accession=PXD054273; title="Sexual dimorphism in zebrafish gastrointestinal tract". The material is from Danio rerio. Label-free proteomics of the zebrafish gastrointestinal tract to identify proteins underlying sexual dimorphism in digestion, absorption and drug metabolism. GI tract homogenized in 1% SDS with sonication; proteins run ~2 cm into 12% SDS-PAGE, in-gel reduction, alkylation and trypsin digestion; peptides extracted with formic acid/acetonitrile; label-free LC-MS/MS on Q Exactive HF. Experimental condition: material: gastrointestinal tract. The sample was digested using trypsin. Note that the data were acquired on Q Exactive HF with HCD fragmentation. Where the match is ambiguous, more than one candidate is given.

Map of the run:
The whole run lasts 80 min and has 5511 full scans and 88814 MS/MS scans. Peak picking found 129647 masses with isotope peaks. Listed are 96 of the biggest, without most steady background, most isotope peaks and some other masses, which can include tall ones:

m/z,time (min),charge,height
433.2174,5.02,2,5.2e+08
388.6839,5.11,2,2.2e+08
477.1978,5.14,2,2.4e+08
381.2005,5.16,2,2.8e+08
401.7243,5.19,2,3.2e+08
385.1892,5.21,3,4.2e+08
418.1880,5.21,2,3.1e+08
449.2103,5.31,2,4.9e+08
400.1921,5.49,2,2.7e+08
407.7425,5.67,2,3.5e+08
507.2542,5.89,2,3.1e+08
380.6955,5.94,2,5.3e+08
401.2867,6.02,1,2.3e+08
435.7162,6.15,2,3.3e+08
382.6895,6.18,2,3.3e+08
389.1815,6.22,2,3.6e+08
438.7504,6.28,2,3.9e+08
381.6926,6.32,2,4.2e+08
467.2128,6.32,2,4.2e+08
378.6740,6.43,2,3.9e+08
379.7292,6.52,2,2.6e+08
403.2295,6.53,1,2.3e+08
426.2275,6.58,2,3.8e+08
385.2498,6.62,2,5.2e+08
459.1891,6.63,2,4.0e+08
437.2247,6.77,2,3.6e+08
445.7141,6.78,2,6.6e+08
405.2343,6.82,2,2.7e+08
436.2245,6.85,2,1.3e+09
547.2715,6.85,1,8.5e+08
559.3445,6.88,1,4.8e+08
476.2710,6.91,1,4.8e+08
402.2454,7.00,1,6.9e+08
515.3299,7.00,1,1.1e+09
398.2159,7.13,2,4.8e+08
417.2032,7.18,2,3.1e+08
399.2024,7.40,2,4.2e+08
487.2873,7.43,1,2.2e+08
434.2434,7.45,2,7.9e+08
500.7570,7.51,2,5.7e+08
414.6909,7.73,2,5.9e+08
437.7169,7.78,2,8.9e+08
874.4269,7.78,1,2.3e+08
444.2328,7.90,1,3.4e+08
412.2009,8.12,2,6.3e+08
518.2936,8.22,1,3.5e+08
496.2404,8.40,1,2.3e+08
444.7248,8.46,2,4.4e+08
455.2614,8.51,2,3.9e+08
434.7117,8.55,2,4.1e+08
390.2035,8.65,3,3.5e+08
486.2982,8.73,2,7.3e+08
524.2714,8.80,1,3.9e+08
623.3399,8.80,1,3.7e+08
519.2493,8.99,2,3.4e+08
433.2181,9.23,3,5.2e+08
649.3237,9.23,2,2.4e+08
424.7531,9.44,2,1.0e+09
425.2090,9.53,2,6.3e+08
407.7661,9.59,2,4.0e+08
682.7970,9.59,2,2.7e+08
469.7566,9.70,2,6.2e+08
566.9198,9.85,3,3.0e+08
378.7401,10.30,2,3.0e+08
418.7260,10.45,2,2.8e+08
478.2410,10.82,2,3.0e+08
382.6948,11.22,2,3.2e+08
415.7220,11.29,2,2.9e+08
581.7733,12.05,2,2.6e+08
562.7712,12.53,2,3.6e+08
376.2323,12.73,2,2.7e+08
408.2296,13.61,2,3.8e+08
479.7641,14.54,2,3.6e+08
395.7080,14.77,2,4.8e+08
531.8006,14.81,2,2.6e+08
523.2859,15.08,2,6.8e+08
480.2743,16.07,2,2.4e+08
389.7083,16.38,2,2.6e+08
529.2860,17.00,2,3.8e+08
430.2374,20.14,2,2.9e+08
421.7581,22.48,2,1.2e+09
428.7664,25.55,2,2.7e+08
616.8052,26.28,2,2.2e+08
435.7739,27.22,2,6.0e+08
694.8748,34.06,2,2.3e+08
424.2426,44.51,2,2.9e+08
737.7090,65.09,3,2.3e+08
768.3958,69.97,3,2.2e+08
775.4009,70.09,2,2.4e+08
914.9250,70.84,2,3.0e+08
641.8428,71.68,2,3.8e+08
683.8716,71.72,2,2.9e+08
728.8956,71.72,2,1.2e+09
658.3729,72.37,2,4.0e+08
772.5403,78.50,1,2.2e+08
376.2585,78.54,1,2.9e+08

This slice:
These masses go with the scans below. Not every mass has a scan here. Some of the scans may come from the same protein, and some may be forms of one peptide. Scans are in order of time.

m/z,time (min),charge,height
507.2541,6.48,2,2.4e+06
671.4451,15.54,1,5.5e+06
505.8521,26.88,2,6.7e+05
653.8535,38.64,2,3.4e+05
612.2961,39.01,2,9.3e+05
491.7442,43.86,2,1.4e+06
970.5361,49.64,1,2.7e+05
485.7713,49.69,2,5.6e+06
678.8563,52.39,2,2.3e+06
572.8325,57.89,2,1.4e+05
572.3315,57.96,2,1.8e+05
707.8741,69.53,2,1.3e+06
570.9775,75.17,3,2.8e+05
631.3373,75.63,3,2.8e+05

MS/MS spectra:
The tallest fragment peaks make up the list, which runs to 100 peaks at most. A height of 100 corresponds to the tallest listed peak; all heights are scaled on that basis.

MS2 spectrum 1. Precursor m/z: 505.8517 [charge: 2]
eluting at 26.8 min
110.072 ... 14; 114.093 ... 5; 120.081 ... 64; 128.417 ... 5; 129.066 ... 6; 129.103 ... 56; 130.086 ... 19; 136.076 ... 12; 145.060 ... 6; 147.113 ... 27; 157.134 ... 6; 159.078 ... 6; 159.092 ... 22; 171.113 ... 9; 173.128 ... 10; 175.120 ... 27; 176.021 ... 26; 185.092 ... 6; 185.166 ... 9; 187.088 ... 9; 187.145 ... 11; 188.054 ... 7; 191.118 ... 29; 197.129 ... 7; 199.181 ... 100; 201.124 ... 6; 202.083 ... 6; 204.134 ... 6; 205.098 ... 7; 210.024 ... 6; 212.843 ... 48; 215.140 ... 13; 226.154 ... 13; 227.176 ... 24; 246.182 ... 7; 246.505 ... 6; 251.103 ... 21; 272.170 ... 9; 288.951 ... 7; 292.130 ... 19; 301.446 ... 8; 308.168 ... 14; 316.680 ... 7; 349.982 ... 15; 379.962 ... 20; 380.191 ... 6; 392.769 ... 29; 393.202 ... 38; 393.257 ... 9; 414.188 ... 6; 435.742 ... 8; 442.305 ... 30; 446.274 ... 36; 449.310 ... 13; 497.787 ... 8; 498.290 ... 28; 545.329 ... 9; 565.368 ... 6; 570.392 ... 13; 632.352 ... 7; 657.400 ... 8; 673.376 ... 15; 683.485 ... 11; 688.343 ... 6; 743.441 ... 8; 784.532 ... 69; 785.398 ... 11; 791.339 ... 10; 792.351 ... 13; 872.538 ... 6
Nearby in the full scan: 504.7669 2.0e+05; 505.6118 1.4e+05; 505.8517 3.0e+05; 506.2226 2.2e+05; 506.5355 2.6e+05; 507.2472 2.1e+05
Peptide candidates:
* IITLKPVVK (confident, 98%)
Protein: Cytoskeleton-associated protein 5 isoform X1 (ckap5, A0AC58IV72)
Assignments: 129.10 y1-H2O; 130.09 y1-NH3; 147.11 y1; 199.18 a2; 227.18 b2; 246.18 y2; 392.77 y7²⁺; 442.31 y4; 449.31 y8²⁺; 570.39 y5; 683.49 y6; 784.53 y7

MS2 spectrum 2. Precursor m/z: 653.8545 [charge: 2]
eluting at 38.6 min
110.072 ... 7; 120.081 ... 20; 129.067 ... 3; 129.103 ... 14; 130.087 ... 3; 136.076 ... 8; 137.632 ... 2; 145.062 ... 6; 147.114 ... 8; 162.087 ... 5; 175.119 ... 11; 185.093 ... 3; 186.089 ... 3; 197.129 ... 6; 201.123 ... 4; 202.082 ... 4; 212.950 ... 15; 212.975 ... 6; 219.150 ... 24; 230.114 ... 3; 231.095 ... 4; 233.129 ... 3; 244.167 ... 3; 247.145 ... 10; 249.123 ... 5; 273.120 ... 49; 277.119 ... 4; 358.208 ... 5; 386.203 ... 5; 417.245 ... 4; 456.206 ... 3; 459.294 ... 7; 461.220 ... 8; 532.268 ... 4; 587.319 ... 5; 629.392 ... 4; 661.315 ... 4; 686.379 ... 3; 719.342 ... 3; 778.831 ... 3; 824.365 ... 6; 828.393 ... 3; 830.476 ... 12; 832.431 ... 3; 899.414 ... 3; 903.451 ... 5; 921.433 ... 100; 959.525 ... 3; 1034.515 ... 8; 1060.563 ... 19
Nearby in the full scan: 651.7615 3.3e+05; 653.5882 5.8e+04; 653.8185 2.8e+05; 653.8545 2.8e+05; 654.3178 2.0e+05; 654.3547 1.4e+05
Peptide candidates:
* FVTESNAVAQLK (confident, 99%)
Protein: Cytoskeleton-associated protein 5 isoform X1 (ckap5, A0AC58IV72)
Assignments: 120.08 immonium F; 129.10 y1-H2O; 130.09 y1-NH3; 147.11 y1; 219.15 a2; 247.15 b2; 273.12 int. SNA; 459.29 y4; 830.48 y8; 959.53 y9; 1060.56 y10

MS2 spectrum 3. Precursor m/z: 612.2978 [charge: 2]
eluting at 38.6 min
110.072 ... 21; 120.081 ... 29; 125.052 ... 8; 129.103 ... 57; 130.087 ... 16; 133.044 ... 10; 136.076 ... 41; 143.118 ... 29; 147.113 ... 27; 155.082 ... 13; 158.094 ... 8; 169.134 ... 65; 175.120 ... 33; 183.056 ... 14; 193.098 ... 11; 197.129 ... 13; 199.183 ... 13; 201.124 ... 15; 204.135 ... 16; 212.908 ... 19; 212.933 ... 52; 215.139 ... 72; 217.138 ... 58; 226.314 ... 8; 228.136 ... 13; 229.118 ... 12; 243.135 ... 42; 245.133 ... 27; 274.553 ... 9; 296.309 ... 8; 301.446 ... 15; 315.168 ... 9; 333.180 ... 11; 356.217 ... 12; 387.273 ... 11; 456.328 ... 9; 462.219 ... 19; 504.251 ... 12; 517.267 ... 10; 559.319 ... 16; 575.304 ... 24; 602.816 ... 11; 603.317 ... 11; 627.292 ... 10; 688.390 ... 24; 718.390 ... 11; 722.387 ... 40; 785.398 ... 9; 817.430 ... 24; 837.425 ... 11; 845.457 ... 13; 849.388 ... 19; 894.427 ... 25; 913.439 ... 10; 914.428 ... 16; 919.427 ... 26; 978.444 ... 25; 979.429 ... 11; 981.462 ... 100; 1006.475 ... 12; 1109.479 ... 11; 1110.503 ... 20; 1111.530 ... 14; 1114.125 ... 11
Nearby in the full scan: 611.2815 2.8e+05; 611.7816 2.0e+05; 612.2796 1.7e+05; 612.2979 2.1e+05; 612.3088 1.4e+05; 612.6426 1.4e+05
Peptide candidates:
* LESGDYGDLVR (confident, 99%)
Protein: Cytoskeleton-associated protein 5 isoform X1 (ckap5, A0AC58IV72)
Assignments: 136.08 immonium Y; 158.09 y1-NH3; 175.12 y1; 215.14 a2; 243.14 b2; 387.27 y3; 559.32 y5; 722.39 y6; 837.43 y7; 894.43 y8; 981.46 y9; 1110.50 y10
Likely co-fragmented peptide: KLEEM[Oxidation]TGNVELLEEGK, charge 3, m/z 612.31; its peaks: 147.11 y1; 204.14 y2; 333.18 y3; 462.22 y4; 575.30 y5; 688.39 y6; 817.43 y7; 919.43 b8

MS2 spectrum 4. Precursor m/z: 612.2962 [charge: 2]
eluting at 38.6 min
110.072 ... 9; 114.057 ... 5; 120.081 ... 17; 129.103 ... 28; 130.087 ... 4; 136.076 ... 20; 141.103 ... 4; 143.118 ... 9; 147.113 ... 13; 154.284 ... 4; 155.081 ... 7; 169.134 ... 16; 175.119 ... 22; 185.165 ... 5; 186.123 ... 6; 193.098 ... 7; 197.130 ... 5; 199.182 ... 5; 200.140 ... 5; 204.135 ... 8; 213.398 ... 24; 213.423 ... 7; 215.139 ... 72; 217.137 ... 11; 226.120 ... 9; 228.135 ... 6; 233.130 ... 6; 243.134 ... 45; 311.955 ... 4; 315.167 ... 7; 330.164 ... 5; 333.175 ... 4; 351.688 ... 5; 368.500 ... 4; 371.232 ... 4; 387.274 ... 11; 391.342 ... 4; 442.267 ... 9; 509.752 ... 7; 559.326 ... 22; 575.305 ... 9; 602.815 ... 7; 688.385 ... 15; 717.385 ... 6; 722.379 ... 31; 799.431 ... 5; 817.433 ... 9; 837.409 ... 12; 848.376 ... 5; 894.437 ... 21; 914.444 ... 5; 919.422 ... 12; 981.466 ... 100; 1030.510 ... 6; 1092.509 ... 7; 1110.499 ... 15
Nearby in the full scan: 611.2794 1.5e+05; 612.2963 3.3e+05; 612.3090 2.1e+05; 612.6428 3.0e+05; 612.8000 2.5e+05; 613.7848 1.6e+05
Same precursor as scan 3 and at about the same time. The peaks in common include scan 3's y1, y3, y5, y6, y7, y8, y9 and y10.
Peptide candidates:
* LESGDYGDLVR (confident, 99%)
Protein: Cytoskeleton-associated protein 5 isoform X1 (ckap5, A0AC58IV72)
Assignments: 136.08 immonium Y; 175.12 y1; 215.14 a2; 243.13 b2; 330.16 b3; 387.27 y3; 559.33 y5; 722.38 y6; 837.41 y7; 894.44 y8; 981.47 y9; 1092.51 y10-H2O; 1110.50 y10
Likely co-fragmented peptide: KLEEM[Oxidation]TGNVELLEEGK, charge 3, m/z 612.31; its peaks: 147.11 y1; 204.14 y2; 333.18 y3; 371.23 b3; 575.31 y5; 688.39 y6; 817.43 y7; 919.42 b8

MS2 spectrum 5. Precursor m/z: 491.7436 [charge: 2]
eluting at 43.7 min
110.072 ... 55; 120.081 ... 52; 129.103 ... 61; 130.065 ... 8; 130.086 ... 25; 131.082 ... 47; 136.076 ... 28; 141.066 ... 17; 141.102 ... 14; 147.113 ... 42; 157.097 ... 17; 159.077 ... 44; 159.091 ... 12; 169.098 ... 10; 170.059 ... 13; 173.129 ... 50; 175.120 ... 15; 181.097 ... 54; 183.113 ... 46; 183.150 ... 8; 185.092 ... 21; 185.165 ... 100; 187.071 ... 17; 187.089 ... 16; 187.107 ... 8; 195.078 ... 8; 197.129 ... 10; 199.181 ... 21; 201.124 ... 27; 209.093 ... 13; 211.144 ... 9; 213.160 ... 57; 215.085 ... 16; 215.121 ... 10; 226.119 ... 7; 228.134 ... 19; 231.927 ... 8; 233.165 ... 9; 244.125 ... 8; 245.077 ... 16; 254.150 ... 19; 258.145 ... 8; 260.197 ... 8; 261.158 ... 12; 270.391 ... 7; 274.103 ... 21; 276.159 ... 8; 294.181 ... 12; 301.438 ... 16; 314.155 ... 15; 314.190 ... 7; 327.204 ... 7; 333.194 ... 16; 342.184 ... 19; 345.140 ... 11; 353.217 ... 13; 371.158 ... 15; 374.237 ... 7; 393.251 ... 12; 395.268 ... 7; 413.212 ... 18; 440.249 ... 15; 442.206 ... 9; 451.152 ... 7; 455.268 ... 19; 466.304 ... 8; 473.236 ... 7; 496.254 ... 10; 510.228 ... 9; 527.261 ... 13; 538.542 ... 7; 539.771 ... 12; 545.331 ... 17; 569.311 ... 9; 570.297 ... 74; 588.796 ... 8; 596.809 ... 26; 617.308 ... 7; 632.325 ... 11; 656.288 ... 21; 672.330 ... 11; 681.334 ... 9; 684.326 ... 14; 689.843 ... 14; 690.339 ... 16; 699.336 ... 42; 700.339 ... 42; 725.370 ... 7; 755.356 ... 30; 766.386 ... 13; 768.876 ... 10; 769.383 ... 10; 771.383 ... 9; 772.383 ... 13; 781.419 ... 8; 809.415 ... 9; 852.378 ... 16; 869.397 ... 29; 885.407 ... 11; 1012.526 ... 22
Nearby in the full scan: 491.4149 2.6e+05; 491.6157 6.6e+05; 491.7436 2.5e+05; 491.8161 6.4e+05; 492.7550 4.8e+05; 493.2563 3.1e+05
Peptide candidates:
* INVC[Carbamidomethyl]YWK (fairly confident, 90%)
Protein: Peroxisomal sarcosine oxidase (pipox, Q1JQ42)
Assignments: 129.10 y1-H2O; 130.09 y1-NH3; 136.08 immonium Y; 147.11 y1; 159.09 immonium W; 228.13 b2; 327.20 b3; 333.19 y2; 496.25 y3; 656.29 y4; 755.36 y5; 852.38 y6-NH3; 869.40 y6

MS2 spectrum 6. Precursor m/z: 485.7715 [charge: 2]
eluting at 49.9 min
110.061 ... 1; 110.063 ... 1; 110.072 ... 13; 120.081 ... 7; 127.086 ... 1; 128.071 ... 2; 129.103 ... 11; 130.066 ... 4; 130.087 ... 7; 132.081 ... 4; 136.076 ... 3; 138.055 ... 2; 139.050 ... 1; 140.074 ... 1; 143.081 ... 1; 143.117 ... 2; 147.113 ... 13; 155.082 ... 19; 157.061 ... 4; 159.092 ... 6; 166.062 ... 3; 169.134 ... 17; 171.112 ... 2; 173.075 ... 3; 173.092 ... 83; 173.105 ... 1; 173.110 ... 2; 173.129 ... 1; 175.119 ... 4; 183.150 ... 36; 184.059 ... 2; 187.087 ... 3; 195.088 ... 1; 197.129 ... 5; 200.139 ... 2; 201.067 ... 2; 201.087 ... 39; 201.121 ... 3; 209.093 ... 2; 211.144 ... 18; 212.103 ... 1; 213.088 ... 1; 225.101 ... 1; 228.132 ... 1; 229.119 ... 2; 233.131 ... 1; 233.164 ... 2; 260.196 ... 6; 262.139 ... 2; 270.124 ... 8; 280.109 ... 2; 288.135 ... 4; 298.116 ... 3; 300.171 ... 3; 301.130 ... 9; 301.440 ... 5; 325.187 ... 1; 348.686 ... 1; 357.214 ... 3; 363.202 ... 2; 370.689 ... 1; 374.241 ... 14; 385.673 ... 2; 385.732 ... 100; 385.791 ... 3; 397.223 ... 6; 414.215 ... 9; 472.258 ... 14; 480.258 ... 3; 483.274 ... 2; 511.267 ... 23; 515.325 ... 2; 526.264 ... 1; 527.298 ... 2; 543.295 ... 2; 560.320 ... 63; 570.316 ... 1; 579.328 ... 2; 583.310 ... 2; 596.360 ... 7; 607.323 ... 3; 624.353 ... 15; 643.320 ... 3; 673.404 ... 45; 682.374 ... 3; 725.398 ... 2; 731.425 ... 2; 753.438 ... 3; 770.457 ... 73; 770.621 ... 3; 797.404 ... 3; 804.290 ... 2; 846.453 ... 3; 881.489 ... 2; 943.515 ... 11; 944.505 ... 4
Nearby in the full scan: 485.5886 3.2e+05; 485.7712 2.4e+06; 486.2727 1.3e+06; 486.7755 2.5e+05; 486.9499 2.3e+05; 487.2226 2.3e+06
Peptide candidates:
* AEPLWNIK (confident, 99%)
Protein: Aminopeptidase (anpepb.1, A4FUN4)
Assignments: 129.10 y1-H2O; 130.09 y1-NH3; 147.11 y1; 159.09 immonium W; 173.09 a2; 183.15 int. PL-CO; 200.14 int. NI-CO; 201.09 b2; 211.14 int. PL; 228.13 int. NI; 260.20 y2; 300.17 int. LW; 301.13 int. WN; 357.21 y3-NH3; 374.24 y3; 385.73 y6²⁺; 397.22 int. PLW; 414.22 int. LWN; 511.27 int. PLWN; 526.26 int. EPLW; 527.30 int. LWNI; 543.30 y4-NH3; 560.32 y4; 624.35 int. PLWNI; 673.40 y5; 770.46 y6; 881.49 y7-H2O

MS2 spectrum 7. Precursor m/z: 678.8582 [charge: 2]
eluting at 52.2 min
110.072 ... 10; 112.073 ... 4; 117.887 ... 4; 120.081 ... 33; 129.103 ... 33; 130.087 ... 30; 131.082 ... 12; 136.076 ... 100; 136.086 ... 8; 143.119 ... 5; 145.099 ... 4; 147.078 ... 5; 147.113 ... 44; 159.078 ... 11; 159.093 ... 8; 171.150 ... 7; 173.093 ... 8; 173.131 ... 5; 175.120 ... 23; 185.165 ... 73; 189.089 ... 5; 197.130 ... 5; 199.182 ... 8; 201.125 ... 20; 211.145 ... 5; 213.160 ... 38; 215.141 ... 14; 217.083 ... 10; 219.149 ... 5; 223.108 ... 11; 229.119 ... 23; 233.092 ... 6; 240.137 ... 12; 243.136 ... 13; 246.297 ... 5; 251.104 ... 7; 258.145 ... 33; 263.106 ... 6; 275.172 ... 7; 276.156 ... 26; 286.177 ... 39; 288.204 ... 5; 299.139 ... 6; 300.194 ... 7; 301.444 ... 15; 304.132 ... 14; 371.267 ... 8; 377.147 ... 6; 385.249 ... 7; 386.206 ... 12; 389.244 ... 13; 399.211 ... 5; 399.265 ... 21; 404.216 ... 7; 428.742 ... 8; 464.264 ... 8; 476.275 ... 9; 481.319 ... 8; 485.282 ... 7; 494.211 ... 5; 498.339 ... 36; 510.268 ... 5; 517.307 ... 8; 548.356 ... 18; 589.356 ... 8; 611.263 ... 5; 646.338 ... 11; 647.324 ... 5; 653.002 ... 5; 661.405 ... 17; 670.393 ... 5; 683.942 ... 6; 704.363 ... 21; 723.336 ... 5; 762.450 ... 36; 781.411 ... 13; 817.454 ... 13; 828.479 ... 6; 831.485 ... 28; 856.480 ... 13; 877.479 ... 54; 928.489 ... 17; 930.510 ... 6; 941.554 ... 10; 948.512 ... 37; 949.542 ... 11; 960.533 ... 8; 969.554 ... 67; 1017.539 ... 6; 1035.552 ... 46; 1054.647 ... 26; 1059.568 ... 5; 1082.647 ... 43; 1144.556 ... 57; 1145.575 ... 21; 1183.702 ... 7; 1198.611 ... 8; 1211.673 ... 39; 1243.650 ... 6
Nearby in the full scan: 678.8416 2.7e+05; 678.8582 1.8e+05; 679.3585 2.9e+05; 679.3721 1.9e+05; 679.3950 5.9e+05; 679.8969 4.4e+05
Peptide candidates:
* IVSEFTYIEQK (confident, 99%)
Protein: Aminopeptidase (anpepb.1, A4FUN4)
Assignments: 120.08 immonium F; 129.10 y1-H2O; 130.09 y1-NH3; 136.08 immonium Y; 147.11 y1; 185.17 a2; 213.16 b2; 258.15 y2-NH3; 275.17 y2; 300.19 b3; 386.21 y3-H2O; 404.22 y3; 781.41 y6; 928.49 y7; 1144.56 y9

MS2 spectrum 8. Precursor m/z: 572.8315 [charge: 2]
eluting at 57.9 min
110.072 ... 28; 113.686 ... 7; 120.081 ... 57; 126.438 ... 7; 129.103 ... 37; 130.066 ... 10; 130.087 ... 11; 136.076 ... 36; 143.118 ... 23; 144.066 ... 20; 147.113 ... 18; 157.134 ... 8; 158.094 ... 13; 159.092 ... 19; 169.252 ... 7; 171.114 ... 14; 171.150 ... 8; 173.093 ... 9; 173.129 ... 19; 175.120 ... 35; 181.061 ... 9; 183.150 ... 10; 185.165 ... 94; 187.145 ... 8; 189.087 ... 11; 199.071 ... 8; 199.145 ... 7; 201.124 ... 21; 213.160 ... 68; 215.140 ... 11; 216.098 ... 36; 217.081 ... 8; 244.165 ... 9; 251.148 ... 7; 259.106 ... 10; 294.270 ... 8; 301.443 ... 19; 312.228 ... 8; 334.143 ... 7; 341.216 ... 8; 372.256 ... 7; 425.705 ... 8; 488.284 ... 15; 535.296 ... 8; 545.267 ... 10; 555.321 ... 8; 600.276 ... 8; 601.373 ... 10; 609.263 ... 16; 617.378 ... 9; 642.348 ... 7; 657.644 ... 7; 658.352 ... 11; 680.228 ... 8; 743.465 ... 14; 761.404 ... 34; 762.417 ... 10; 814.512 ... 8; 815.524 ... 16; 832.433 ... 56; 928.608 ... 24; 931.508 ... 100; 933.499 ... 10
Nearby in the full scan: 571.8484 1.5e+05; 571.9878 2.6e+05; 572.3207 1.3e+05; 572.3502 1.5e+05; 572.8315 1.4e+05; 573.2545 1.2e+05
Peptide candidates:
* IVVAC[Carbamidomethyl]IEALR isolated at M+1 (confident, 99%)
Protein: Cytoskeleton-associated protein 5 isoform X1 (ckap5, A0AC58IV72)
Assignments: 158.09 y1-NH3; 175.12 y1; 185.17 a2; 213.16 b2; 312.23 b3; 488.28 y4; 601.37 y5; 761.40 y6; 832.43 y7; 931.51 y8

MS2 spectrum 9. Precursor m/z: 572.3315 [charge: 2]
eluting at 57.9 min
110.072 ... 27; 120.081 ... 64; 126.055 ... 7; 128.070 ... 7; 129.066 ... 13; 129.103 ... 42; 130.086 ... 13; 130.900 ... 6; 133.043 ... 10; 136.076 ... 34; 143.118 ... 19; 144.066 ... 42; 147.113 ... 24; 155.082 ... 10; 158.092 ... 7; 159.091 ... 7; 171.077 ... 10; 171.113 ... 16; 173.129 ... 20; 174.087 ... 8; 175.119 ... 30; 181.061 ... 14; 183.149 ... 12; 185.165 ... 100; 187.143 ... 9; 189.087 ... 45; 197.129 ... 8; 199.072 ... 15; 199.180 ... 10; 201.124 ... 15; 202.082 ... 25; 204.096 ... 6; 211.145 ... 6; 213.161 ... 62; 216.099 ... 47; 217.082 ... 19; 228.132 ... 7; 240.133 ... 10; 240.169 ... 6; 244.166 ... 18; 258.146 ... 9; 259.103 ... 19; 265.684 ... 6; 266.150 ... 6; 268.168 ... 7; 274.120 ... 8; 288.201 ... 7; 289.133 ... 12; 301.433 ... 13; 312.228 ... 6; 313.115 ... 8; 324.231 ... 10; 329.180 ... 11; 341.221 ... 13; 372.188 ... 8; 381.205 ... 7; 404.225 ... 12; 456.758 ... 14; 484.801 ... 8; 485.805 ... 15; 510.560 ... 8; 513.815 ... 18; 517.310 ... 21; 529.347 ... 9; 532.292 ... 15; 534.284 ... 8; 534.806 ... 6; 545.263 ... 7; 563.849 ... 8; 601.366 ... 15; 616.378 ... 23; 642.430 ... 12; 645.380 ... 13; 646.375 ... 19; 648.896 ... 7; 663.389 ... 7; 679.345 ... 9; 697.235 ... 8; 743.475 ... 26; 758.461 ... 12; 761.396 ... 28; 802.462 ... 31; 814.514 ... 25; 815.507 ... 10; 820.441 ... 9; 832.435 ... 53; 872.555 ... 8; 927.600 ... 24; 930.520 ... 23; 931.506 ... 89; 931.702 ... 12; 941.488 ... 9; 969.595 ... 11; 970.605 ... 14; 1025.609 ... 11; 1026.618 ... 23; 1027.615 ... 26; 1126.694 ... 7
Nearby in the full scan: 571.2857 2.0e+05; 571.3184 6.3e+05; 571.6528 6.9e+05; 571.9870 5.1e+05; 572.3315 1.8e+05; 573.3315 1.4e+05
Peptide candidates:
* IVVAC[Carbamidomethyl]IEALR (confident, 99%)
Protein: Cytoskeleton-associated protein 5 isoform X1 (ckap5, A0AC58IV72)
Assignments: 133.04 immonium C(cam); 158.09 y1-NH3; 175.12 y1; 185.17 a2; 213.16 b2; 288.20 y2; 312.23 b3; 381.21 y6²⁺; 601.37 y5; 761.40 y6; 832.44 y7; 931.51 y8
Likely co-fragmented peptide: SQLATIVLAAR, charge 2, m/z 571.85; its peaks: 216.10 b2; 329.18 b3; 529.35 y5; 642.43 y6; 743.48 y7; 814.51 y8; 927.60 y9

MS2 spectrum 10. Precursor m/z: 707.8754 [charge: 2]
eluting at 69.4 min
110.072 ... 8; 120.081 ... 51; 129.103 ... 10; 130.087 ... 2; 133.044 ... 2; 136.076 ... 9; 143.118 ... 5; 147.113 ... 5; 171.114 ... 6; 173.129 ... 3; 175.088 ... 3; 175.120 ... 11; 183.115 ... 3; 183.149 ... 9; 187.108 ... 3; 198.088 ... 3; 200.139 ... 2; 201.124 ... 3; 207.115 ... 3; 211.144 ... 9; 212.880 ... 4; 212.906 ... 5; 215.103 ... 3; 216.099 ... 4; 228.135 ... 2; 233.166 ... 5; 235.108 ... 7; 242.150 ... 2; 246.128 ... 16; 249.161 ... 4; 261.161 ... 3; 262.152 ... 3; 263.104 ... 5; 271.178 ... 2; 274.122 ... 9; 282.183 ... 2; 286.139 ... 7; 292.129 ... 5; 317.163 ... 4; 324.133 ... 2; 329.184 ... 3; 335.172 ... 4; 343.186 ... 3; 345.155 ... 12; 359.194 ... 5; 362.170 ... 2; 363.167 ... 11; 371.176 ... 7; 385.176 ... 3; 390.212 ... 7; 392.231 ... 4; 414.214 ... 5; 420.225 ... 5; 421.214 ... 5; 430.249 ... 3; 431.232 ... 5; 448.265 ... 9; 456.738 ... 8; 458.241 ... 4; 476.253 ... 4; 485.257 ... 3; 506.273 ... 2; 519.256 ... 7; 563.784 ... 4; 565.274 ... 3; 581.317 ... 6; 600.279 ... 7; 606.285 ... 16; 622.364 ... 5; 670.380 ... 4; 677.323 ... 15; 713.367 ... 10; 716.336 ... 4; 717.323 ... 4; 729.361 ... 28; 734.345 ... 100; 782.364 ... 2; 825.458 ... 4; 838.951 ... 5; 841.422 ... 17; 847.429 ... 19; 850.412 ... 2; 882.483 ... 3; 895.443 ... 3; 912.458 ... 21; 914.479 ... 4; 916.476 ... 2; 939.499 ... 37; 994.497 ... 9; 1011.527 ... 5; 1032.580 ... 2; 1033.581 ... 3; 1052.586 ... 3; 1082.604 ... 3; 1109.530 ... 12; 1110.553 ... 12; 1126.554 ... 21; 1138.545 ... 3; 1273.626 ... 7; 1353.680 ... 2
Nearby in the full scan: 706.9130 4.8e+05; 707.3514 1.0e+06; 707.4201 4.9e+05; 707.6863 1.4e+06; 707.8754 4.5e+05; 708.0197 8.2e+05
Peptide candidates:
* FGSAIPIPC[Carbamidomethyl]LPDK (confident, 99%)
Protein: Sorting nexin (snx9b, A0A8M9PBT0)
Assignments: 120.08 immonium F; 129.10 y1-H2O; 130.09 y1-NH3; 133.04 immonium C(cam); 147.11 y1; 198.09 int. GSA-H2O; 216.10 int. GSA; 274.12 b3-H2O; 282.18 int. AIP; 292.13 b3; 329.18 int. GSAI; 335.17 a4; 345.16 b4-H2O; 359.19 y3; 363.17 b4; 371.18 int. IPC[Carbamidomethyl]; 458.24 b5-H2O; 476.25 b5; 581.32 int. PIPC[Carbamidomethyl]L; 729.36 y6; 939.50 y8; 1052.59 y9

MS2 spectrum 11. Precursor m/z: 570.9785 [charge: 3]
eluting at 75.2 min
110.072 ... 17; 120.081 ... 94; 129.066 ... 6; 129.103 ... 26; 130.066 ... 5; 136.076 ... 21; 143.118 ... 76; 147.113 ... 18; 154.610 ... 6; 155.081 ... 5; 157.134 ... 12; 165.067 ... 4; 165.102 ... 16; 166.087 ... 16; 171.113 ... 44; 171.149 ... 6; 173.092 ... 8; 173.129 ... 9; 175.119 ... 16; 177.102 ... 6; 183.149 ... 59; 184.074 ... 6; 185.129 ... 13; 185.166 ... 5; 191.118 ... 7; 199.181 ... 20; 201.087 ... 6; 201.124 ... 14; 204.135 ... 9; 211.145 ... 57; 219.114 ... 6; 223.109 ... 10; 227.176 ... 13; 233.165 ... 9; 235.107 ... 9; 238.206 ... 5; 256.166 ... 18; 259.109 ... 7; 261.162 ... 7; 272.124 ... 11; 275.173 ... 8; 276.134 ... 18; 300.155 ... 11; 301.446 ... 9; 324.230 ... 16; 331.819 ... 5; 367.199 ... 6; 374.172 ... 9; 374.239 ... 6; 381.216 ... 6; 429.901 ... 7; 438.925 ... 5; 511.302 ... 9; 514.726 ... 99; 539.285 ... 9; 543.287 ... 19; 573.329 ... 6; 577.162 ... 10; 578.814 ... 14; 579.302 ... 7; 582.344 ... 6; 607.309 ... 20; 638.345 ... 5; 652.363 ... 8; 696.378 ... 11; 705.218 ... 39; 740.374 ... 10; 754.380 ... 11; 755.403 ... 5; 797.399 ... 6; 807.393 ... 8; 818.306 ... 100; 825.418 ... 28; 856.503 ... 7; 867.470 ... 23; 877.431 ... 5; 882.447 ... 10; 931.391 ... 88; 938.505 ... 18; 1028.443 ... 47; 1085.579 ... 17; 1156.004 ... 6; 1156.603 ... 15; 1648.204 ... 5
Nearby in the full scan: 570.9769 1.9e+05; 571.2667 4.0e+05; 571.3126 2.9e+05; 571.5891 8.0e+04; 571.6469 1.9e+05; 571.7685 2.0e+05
Peptide candidates:
* GLEAALAFIENAHVAGK (confident, 99%)
Protein: Cytoskeleton-associated protein 5 isoform X1 (ckap5, A0AC58IV72)
Assignments: 110.07 immonium H; 120.08 immonium F; 129.10 y1-H2O; 143.12 a2; 147.11 y1; 171.11 b2; 204.14 y2; 256.17 int. AAL; 272.12 int. EAA; 275.17 y3; 300.16 b3; 374.24 y4; 511.30 y5; 543.29 y10²⁺; 578.81 y11²⁺; 582.34 y6; 696.38 y7; 755.40 b8-H2O; 825.42 y8; 938.51 y9; 1085.58 y10; 1156.60 y11

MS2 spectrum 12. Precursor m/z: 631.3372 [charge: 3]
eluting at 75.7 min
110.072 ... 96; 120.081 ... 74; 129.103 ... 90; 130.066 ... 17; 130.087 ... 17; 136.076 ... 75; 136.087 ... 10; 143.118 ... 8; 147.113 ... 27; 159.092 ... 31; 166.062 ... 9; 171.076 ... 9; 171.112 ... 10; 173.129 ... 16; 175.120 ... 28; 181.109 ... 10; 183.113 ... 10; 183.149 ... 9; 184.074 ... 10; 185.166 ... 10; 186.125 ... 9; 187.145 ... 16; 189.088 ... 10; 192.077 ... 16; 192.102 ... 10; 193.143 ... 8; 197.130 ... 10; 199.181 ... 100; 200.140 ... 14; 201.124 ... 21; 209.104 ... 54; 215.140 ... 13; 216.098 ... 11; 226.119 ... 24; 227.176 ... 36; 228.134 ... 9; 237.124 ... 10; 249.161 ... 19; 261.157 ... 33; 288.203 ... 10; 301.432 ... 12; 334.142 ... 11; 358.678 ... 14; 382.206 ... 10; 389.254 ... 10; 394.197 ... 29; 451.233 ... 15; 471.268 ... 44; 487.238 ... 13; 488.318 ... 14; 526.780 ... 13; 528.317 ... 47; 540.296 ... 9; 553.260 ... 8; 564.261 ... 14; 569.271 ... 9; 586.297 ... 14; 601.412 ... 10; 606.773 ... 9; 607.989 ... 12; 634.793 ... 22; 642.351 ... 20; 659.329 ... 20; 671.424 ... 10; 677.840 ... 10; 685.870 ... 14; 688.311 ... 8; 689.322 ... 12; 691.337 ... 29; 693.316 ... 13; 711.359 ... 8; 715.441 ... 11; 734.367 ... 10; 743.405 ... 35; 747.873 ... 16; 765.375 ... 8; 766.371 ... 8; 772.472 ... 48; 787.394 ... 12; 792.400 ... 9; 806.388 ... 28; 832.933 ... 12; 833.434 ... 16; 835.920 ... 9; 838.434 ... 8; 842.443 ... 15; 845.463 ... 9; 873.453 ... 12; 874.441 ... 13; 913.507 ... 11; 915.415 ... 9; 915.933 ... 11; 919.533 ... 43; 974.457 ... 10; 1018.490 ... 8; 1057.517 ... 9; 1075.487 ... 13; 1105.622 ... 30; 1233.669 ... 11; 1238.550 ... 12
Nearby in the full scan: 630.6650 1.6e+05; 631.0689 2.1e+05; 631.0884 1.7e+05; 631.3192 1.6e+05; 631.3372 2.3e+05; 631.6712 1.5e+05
Peptide candidates:
* AHELAHQWFGNLVTIR (confident, 99%)
Protein: Aminopeptidase (anpepb.1, A4FUN4)
Assignments: 110.07 immonium H; 120.08 immonium F; 159.09 immonium W; 175.12 y1; 181.11 a2; 186.13 y3-H2O²⁺; 209.10 b2; 226.12 b4²⁺; 288.20 y2; 389.25 y3; 394.20 b7²⁺; 451.23 b4; 487.24 b8²⁺; 488.32 y4; 601.41 y5; 659.33 b6; 685.87 y11²⁺; 715.44 y6; 772.47 y7; 787.39 b7; 833.43 y14-H2O²⁺; 842.44 y14²⁺; 919.53 y8; 1105.62 y9; 1233.67 y10

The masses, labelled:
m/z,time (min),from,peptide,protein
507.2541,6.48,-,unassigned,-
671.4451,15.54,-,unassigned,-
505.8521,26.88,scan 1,IITLKPVVK,ckap5
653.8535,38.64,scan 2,FVTESNAVAQLK,ckap5
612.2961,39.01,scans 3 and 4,LESGDYGDLVR,ckap5
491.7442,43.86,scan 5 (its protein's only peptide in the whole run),INVC[Carbamidomethyl]YWK,pipox (rests on one peptide)
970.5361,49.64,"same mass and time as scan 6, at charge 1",AEPLWNIK,anpepb.1
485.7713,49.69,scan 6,AEPLWNIK,anpepb.1
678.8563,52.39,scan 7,IVSEFTYIEQK,anpepb.1
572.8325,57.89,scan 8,IVVAC[Carbamidomethyl]IEALR isolated at M+1,ckap5
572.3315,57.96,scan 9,IVVAC[Carbamidomethyl]IEALR,ckap5
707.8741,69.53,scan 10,FGSAIPIPC[Carbamidomethyl]LPDK,snx9b
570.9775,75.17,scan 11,GLEAALAFIENAHVAGK,ckap5
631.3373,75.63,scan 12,AHELAHQWFGNLVTIR,anpepb.1

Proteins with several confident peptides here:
- Scans 1, 2, 3, 4, 8, 9 and 11: 5 peptides of Cytoskeleton-associated protein 5 isoform X1 (ckap5, A0AC58IV72). These scans cover residues 55-83, 139-148, 158-166 and 312-322 of its 2041 residues.
- Scans 6, 7 and 12: 3 peptides of Aminopeptidase (anpepb.1, A4FUN4). These scans cover residues 283-293, 386-401 and 424-431 of its 965 residues.